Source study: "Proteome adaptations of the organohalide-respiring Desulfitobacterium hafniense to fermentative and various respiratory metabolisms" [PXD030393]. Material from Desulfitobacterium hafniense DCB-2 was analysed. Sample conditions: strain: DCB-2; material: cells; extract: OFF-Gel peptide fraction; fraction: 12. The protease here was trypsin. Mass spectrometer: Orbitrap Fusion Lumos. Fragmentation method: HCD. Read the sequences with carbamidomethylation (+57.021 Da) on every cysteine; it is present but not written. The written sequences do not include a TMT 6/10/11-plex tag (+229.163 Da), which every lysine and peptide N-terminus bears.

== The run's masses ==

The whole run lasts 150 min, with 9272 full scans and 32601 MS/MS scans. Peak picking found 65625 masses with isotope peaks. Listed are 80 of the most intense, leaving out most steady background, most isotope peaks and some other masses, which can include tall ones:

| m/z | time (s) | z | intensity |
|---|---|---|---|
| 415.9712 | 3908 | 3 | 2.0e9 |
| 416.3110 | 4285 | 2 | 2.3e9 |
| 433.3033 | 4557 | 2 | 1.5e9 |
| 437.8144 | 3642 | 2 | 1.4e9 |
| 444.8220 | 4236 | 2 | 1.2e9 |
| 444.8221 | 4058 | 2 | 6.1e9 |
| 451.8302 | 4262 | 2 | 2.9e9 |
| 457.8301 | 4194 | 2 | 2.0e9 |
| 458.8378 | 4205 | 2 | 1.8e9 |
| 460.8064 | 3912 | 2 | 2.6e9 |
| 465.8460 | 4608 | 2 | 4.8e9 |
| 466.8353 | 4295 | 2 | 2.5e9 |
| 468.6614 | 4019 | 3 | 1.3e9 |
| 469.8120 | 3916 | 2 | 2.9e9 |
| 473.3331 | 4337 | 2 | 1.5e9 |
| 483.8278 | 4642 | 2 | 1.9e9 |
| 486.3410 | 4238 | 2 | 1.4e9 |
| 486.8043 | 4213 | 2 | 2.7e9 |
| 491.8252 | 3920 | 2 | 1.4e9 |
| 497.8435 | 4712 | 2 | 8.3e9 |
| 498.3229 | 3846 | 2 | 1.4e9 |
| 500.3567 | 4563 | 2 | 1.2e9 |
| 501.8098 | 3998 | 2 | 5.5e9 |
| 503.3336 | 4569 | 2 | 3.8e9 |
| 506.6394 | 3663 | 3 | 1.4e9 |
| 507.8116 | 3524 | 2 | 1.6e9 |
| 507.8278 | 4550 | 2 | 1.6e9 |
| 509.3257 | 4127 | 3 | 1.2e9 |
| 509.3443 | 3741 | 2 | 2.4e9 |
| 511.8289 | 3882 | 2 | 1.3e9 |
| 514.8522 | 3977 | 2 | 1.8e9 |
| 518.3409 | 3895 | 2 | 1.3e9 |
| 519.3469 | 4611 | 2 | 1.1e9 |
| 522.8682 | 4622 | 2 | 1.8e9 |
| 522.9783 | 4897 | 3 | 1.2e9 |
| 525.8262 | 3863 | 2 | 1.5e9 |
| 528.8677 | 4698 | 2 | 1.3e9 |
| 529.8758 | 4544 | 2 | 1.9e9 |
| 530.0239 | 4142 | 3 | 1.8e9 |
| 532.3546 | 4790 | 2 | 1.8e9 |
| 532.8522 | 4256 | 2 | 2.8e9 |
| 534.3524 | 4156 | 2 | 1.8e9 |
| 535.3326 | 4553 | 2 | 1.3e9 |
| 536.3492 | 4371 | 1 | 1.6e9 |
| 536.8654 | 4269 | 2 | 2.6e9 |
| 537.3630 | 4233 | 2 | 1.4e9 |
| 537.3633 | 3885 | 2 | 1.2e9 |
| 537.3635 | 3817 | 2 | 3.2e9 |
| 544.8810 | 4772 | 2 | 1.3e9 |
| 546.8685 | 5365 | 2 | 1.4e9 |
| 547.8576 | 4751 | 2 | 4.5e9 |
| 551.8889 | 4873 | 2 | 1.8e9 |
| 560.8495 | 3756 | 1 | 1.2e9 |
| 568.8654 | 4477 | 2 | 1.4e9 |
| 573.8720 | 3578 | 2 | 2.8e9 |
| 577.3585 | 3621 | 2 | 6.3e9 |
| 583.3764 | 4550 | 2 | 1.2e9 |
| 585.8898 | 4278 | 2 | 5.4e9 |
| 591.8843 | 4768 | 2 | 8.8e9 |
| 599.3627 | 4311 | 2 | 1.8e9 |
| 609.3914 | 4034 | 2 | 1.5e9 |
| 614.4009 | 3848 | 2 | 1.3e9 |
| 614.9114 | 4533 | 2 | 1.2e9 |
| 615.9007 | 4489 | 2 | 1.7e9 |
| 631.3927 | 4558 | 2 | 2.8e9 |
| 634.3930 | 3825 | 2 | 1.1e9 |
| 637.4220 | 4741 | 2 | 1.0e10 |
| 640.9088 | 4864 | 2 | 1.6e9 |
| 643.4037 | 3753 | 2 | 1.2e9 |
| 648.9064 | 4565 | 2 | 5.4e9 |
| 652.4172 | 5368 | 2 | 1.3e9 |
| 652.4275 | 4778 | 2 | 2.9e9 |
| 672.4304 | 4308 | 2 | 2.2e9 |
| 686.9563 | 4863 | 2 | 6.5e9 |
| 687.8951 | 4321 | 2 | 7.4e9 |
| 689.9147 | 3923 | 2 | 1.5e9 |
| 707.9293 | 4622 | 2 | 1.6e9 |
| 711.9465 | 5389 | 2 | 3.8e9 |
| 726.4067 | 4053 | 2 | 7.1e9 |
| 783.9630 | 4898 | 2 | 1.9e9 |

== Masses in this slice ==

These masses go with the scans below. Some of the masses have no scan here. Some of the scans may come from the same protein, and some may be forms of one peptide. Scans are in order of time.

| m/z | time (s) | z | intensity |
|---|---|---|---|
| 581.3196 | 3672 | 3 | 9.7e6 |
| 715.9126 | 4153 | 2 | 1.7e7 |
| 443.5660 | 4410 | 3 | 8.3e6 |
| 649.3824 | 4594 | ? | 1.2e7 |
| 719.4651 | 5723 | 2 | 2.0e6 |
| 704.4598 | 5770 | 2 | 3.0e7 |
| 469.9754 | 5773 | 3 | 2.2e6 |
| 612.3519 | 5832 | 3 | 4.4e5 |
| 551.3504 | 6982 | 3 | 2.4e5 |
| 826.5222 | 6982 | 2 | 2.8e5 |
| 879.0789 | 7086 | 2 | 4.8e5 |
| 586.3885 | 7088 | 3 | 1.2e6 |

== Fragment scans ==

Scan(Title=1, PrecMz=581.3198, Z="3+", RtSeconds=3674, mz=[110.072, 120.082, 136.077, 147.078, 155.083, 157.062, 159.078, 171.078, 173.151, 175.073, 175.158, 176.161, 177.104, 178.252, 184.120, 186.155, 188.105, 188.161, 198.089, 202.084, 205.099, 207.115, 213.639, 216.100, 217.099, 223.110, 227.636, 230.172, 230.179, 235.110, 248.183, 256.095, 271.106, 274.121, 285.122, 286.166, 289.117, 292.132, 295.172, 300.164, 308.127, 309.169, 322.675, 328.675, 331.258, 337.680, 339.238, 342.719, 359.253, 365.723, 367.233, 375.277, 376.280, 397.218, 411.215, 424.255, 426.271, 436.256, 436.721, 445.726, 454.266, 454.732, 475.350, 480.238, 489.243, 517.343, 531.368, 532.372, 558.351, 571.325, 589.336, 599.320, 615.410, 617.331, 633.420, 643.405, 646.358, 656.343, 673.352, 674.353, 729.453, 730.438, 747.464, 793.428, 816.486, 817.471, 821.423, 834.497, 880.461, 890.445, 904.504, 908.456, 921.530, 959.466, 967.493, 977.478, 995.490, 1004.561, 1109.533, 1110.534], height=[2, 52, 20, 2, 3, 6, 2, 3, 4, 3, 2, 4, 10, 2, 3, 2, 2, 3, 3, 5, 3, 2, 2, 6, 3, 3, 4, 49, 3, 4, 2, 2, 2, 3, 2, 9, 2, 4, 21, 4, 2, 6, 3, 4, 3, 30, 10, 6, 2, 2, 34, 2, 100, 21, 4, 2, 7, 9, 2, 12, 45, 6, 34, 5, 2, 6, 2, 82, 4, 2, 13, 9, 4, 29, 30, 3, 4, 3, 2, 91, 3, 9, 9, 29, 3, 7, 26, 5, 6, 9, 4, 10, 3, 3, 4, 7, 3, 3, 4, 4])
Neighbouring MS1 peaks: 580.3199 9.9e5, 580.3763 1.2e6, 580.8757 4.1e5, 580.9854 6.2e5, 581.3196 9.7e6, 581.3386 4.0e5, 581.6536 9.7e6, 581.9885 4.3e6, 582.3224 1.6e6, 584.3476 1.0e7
Best hit: HSYGFSSNTGVK
ID confidence: near certain, 99%
Peak identities: 376.280 y1, 674.353 b4, 532.372 y3, 120.082 immonium F, 230.172 cleaved tag, 454.266 b2, 475.350 y2, 367.233 b1, 337.680 b4++, 633.420 y4, 617.331 b3, 793.428 a5, 821.423 b5, 136.077 immonium Y, 589.336 a3, 445.726 b6-H2O++, 908.456 b6, 339.238 a1, 177.104 internal GF-CO, 599.320 b3-H2O, 747.464 y5, 436.256 b2-H2O, 890.445 b6-H2O, 730.438 y5-NH3, 426.271 a2, 817.471 y6-NH3, 977.478 b7-H2O, 157.062 internal SS-H2O, 880.461 a6, 216.100 internal NT, 309.169 b3++, 454.732 b6++, 834.497 y6, 202.084 internal SN, 411.215 b5++, 1110.534 b8 M+1, 1109.533 b8, 967.493 a7, 646.358 a4, 904.504 y7-NH3, 615.410 y4-H2O, 328.675 b4-H2O++, 227.636 b2++, 300.164 b3-H2O++, 292.132 internal GFS, 235.110 internal FS, 175.073 internal SS, 729.453 y5-H2O, 217.099 internal FS-H2O, 995.490 b7, 921.530 y7, 656.343 b4-H2O, 274.121 internal GFS-H2O, 205.099 internal GF, 198.089 internal NT-H2O, 816.486 y6-H2O, 184.120 b1++, 147.078 internal SS-CO, 188.105 internal NT-CO, 271.106 internal SSN-H2O, 110.072 immonium H, 207.115 internal FS-CO, 159.078 internal TG, 289.117 internal SSN, 359.253 y1-NH3, 489.243 b7-H2O++, 308.127 internal SYG, 365.723 y5-NH3++

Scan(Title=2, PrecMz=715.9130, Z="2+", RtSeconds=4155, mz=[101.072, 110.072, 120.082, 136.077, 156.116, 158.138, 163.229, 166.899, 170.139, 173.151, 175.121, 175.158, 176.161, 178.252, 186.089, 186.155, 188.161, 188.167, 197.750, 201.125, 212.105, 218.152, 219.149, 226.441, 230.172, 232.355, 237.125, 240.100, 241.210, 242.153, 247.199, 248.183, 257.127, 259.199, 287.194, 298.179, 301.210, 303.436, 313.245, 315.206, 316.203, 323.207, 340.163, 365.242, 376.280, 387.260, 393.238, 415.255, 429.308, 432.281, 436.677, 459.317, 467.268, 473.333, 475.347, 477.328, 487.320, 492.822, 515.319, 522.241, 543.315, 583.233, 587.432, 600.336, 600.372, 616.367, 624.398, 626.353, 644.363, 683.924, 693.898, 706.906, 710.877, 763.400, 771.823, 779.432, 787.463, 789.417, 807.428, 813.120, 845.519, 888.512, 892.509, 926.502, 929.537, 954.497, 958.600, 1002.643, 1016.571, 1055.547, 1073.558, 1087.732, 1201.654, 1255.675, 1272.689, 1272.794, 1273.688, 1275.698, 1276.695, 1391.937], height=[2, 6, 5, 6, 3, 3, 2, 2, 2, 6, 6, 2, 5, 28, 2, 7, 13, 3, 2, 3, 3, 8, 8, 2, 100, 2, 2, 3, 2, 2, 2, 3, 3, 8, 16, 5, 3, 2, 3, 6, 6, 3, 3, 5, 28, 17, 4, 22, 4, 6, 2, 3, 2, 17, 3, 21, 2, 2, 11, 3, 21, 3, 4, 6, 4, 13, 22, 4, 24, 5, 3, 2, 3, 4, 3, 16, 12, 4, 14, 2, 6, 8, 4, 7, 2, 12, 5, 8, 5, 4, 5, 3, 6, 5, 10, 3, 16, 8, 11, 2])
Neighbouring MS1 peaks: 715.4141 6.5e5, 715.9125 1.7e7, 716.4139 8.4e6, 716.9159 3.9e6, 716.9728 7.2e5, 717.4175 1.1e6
Best hit: GQQTYFTK
ID confidence: near certain, 99%
Peak identities: 230.172 cleaved tag, 376.280 y1, 644.363 b4, 415.255 b2, 624.398 y3, 477.328 y2, 543.315 b3, 387.260 a2, 287.194 b1, 779.432 a5, 807.428 b5, 616.367 a4, 787.463 y4, 954.497 b6, 515.319 a3, 888.512 y5, 259.199 a1, 926.502 a6, 136.077 immonium Y, 1016.571 y6, 120.082 immonium F, 789.417 b5-H2O, 1055.547 b7, 626.353 b4-H2O, 459.317 y2-H2O, 706.906 precursor-H2O++, 101.072 immonium Q

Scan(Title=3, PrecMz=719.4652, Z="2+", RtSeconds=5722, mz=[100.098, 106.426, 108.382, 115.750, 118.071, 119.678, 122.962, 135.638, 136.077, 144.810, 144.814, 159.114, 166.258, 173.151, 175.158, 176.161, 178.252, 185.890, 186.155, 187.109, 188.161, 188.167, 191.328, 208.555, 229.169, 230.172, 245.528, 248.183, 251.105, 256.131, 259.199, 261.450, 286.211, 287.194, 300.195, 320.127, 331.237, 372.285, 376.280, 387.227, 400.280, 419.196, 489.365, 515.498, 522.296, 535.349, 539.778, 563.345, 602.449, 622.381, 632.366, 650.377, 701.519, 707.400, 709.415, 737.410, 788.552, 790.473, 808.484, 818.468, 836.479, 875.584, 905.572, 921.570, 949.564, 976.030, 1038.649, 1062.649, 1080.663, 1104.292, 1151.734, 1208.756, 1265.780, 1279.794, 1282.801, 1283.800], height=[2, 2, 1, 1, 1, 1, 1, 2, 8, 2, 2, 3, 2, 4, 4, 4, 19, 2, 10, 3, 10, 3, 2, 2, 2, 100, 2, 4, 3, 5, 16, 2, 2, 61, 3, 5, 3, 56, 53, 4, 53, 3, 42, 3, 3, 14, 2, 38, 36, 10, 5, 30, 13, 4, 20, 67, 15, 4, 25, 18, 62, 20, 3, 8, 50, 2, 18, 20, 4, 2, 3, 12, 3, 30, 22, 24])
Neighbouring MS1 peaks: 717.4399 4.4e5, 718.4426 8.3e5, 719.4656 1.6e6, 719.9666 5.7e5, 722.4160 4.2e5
Best hit: GIYSSVLLK
ID confidence: near certain, 99%
Peak identities: 230.172 cleaved tag, 737.410 b5, 836.479 b6, 287.194 b1, 372.285 a2, 400.280 b2, 376.280 y1, 949.564 b7, 489.365 y2, 563.345 b3, 602.449 y3, 650.377 b4, 808.484 a6, 1062.649 b8, 875.584 y6, 709.415 a5, 1038.649 y7, 818.468 b6-H2O, 259.199 a1, 788.552 y5, 535.349 a3, 701.519 y4, 622.381 a4, 921.570 a7, 136.077 immonium Y, 632.366 b4-H2O, 387.227 internal SSVL, 300.195 internal SVL, 251.105 internal YS, 1151.734 y8, 187.109 internal SV, 159.114 internal SV-CO

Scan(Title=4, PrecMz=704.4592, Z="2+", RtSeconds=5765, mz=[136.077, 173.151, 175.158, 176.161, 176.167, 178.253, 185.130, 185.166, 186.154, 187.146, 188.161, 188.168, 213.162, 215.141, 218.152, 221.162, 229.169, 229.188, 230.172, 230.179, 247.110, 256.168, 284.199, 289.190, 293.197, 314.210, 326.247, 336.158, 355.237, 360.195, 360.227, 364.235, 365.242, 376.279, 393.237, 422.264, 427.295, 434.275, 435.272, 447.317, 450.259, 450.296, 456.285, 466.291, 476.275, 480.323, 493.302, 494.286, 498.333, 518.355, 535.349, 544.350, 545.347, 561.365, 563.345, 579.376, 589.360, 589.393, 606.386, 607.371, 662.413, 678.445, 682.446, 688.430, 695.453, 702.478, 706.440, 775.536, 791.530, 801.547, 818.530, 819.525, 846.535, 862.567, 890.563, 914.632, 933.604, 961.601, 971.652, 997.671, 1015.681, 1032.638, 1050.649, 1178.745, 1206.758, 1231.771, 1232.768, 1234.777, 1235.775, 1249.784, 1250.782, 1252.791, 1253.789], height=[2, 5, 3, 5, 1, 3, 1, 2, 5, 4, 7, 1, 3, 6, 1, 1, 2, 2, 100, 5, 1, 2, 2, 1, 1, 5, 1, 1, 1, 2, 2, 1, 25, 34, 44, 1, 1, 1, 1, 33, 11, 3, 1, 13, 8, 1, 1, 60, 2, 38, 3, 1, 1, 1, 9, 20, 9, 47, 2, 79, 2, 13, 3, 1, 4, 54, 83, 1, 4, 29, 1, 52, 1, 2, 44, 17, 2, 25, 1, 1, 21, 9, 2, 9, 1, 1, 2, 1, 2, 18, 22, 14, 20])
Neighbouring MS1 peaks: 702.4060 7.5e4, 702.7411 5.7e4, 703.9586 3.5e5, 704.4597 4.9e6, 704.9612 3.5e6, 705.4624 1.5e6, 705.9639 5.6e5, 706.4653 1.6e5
Best hit: YTLVLAAAK
ID confidence: near certain, 99%
Peak identities: 230.172 cleaved tag, 706.440 b4, 607.371 b3, 494.286 b2, 702.478 y5, 819.525 b5, 589.393 y4, 890.563 b6, 393.237 b1, 518.355 y3, 376.279 y1, 447.317 y2, 801.547 y6, 365.242 a1, 961.601 b7, 1015.681 y8, 579.376 a3, 914.632 y7, 466.291 a2, 678.445 a4, 589.360 b3-H2O, 1032.638 b8, 476.275 b2-H2O, 215.141 internal TL, 314.210 internal TLV, 791.530 a5, 695.453 precursor-H2O++, 187.146 internal TL-CO, 213.162 internal LV, 284.199 internal VLA, 862.567 a6, 256.168 internal LAA, 185.166 internal LV-CO, 933.604 a7, 136.077 immonium Y, 427.295 internal TLVL, 185.130 internal LA, 997.671 y8-H2O, 688.430 b4-H2O, 355.237 internal VLAA, 326.247 internal LVL

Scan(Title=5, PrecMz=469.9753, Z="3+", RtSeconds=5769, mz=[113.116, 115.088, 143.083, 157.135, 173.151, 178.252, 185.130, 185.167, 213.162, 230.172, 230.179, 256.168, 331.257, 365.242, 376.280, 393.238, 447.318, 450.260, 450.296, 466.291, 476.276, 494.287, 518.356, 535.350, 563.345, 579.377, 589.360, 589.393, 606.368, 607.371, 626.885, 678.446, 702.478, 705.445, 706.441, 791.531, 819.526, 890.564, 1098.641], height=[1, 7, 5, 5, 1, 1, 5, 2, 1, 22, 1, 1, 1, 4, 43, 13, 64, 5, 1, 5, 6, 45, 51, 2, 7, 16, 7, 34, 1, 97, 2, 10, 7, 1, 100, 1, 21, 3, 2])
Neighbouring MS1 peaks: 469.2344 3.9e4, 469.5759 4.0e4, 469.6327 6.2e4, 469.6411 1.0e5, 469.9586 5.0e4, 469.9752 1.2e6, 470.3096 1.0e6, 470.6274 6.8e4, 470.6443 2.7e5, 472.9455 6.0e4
The same neutral mass as scan 4, in a different charge state and at about the same time. Shared peaks include scan 4's b4, b5, b6, y1, y2, y3, y4 and y5.
Best hit: YTLVLAAAK
ID confidence: near certain, 99%
Peak identities: 706.441 b4, 607.371 b3, 447.318 y2, 518.356 y3, 494.287 b2, 376.280 y1, 589.393 y4, 230.172 cleaved tag, 819.526 b5, 579.377 a3, 393.238 b1, 678.446 a4, 589.360 b3-H2O, 702.478 y5, 115.088 internal AA-CO, 476.276 b2-H2O, 143.083 internal AA, 157.135 internal LA-CO, 185.130 internal LA, 466.291 a2, 365.242 a1, 890.564 b6, 185.167 internal LV-CO, 791.531 a5, 256.168 internal LAA, 213.162 internal LV

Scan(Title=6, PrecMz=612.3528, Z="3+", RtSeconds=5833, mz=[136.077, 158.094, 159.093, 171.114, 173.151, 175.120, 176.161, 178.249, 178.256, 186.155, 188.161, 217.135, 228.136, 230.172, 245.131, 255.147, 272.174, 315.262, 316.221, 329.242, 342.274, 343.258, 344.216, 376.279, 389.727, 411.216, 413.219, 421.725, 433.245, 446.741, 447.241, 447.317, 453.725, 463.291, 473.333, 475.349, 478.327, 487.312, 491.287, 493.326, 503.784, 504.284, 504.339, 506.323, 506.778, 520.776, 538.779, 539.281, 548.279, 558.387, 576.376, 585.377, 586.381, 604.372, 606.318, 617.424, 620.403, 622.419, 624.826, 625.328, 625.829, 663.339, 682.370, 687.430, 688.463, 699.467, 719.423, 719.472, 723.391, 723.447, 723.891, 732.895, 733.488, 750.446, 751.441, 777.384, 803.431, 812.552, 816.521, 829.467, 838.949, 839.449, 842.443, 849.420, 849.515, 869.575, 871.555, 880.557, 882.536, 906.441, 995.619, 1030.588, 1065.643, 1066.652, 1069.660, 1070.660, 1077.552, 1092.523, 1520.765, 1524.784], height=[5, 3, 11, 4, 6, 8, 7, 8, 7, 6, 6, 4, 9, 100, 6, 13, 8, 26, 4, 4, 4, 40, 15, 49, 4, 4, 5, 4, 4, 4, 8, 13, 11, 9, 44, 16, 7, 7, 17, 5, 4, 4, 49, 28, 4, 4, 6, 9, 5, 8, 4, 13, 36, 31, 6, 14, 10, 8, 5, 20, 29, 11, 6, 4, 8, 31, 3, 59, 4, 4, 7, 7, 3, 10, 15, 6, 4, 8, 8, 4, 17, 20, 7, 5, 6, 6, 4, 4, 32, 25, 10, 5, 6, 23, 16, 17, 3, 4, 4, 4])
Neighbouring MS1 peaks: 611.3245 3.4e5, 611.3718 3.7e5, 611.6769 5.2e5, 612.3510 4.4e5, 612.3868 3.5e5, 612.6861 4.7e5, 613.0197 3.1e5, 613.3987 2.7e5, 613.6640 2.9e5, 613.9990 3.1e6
Best hit: AGTM(ox)GWGLGAALGAK
ID confidence: near certain, 99%
Peak identities: 230.172 cleaved tag, 504.339 y3, 376.279 y1, 906.441 b7, 617.424 y4, 447.317 y2, 159.093 immonium W, 663.339 b5, 816.521 y7, 688.463 y5, 487.312 y3-NH3, 842.443 b7-CH4SO, 606.318 b4, 849.420 b6

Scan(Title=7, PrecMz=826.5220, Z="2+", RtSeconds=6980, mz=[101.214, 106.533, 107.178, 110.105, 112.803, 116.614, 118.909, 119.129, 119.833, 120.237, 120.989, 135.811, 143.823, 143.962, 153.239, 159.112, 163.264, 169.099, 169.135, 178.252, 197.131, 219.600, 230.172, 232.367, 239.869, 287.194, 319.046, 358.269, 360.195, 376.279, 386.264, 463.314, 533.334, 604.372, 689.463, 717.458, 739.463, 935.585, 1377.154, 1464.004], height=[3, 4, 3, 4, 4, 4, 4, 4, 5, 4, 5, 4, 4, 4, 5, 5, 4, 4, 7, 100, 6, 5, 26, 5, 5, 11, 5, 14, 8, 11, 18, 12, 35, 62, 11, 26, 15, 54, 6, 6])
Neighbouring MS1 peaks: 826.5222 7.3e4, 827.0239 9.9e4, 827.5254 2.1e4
Best hit: GVFAIPVYLSK
ID confidence: near certain, 99%
Peak identities: 604.372 b4, 935.585 y6, 533.334 b3, 230.172 cleaved tag, 717.458 b5, 386.264 b2, 739.463 y4, 358.269 a2, 463.314 y2, 376.279 y1, 689.463 a5, 287.194 b1, 360.195 internal PVY, 169.135 internal PV-CO, 197.131 internal PV

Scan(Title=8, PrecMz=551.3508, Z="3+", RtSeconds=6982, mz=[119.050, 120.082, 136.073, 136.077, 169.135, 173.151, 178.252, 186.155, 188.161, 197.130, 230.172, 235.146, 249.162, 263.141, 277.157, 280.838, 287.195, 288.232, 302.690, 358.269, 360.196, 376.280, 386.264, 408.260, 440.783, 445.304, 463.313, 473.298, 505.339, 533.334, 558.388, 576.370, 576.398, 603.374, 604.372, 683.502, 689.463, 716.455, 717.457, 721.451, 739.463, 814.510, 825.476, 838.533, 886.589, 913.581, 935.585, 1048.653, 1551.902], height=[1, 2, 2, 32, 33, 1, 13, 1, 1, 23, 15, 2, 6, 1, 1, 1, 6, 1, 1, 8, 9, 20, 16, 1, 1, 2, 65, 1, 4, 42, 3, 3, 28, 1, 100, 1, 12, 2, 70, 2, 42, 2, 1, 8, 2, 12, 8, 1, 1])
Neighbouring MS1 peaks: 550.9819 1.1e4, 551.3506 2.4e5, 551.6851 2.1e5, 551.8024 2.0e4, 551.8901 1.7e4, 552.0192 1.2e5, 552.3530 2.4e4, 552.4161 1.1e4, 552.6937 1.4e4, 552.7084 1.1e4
Same neutral mass as scan 7, in a different charge state and at about the same time. Shared peaks include scan 7's b2, b3, b4, b5, y1, y2, y4 and y6.
Best hit: GVFAIPVYLSK
ID confidence: near certain, 99%
Peak identities: 604.372 b4, 717.457 b5, 463.313 y2, 739.463 y4, 533.334 b3, 169.135 internal PV-CO, 136.077 immonium Y, 576.398 y3, 197.130 internal PV, 376.280 y1, 386.264 b2, 230.172 cleaved tag, 913.581 b7, 689.463 a5, 360.196 internal PVY, 358.269 a2, 935.585 y6, 838.533 y5, 249.162 internal YL-CO, 287.195 b1, 505.339 a3, 558.388 y3-H2O, 814.510 b6, 721.451 y4-H2O, 235.146 internal VY-CO, 445.304 y2-H2O, 120.082 immonium F, 277.157 internal YL, 263.141 internal VY

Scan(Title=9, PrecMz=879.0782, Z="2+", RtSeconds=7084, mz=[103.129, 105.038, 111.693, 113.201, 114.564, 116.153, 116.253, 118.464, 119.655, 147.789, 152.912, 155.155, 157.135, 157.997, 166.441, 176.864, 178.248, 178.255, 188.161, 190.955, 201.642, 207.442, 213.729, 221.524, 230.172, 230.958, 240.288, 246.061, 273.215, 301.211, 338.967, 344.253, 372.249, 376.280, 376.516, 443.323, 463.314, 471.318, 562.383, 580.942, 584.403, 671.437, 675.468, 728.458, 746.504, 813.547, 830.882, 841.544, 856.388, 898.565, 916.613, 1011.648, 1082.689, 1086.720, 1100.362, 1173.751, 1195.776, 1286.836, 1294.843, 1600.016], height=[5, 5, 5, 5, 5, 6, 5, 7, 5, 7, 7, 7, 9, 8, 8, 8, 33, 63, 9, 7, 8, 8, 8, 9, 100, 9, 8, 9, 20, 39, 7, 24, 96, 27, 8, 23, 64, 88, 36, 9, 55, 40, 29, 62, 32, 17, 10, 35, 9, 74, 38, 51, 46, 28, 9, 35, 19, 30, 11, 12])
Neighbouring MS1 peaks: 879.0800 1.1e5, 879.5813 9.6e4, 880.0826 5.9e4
Best hit: AAVLSGLGIALVSK
ID confidence: near certain, 99%
Peak identities: 230.172 cleaved tag, 372.249 b2, 471.318 b3, 898.565 b8, 463.314 y2, 728.458 b6, 584.403 b4, 1011.648 b9, 1082.689 b10, 671.437 b5, 301.211 b1, 916.613 y7, 562.383 y3, 1173.751 y10, 841.544 b7, 746.504 y5, 1286.836 y11, 675.468 y4, 1086.720 y9, 376.280 y1, 344.253 a2, 443.323 a3, 273.215 a1, 1195.776 b11, 813.547 a7, 1294.843 b12

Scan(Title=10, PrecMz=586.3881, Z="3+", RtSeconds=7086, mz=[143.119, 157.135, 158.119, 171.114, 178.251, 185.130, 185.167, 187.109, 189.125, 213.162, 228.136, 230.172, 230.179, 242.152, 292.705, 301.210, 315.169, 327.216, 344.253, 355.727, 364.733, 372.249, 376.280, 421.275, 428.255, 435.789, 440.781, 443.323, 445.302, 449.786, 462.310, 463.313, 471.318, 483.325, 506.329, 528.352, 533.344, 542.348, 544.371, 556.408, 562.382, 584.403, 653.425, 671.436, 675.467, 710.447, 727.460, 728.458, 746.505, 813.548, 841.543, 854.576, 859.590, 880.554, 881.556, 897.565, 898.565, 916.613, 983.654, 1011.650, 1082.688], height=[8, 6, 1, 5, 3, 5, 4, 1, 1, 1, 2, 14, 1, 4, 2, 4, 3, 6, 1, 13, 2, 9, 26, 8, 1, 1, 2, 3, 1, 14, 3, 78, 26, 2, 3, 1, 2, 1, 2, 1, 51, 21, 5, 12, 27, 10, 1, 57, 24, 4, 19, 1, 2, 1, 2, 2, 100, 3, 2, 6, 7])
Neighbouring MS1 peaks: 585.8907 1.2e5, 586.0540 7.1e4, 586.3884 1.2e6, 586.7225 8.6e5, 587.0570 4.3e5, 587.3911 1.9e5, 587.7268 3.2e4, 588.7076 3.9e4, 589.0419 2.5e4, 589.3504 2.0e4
The same neutral mass as scan 9, at another charge and at about the same time. Shared peaks include scan 9's b9, b10, y1, y2, y3, y4, y5 and y7.
Best hit: AAVLSGLGIALVSK
ID confidence: near certain, 99%
Peak identities: 898.565 b8, 463.313 y2, 728.458 b6, 562.382 y3, 675.467 y4, 471.318 b3, 376.280 y1, 746.505 y5, 584.403 b4, 841.543 b7, 230.172 cleaved tag, 671.436 b5, 710.447 b6-H2O, 372.249 b2, 143.119 internal AV-CO, 1082.688 b10, 157.135 internal IA-CO, 1011.650 b9, 171.114 internal AV, 185.130 internal IA, 653.425 b5-H2O, 242.152 internal GIA, 813.548 a7, 301.210 b1, 185.167 internal VL-CO, 443.323 a3, 315.169 internal SGLG, 916.613 y7, 544.371 y3-H2O, 983.654 a9, 228.136 internal GLG, 859.590 y6, 556.408 a4, 213.162 internal VL, 344.253 a2, 445.302 y2-H2O, 187.109 internal VS, 880.554 b8-H2O

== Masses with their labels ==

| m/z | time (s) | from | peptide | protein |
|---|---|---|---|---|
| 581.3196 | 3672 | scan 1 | HSYGFSSNTGVK | Transcriptional regulator, LysR family (B8G0Z2) |
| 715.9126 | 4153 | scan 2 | GQQTYFTK | Transcriptional regulator, LysR family (B8G0Z2) |
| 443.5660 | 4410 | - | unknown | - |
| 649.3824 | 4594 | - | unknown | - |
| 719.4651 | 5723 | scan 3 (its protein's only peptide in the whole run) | GIYSSVLLK | ATPase (B8FZ11) (rests on one peptide) |
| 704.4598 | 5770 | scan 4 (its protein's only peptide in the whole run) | YTLVLAAAK | rpoZ (rests on one peptide) |
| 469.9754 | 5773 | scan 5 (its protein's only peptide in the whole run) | YTLVLAAAK | rpoZ (rests on one peptide) |
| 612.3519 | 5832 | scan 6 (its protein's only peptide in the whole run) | AGTM(ox)GWGLGAALGAK | Acetolactate synthase (B8G118) (rests on one peptide) |
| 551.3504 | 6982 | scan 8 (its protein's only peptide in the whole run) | GVFAIPVYLSK | Helicase (B8FR88) (rests on one peptide) |
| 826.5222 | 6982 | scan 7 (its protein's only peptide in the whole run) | GVFAIPVYLSK | Helicase (B8FR88) (rests on one peptide) |
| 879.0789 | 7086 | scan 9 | AAVLSGLGIALVSK | Transcriptional regulator, LysR family (B8G0Z2) |
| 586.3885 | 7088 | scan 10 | AAVLSGLGIALVSK | Transcriptional regulator, LysR family (B8G0Z2) |

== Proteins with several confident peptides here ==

- Scans 1, 2, 9 and 10: 3 peptides of Transcriptional regulator, LysR family (Dhaf_1148, B8G0Z2). These scans cover residues 217-242 and 275-282 of its 303 residues.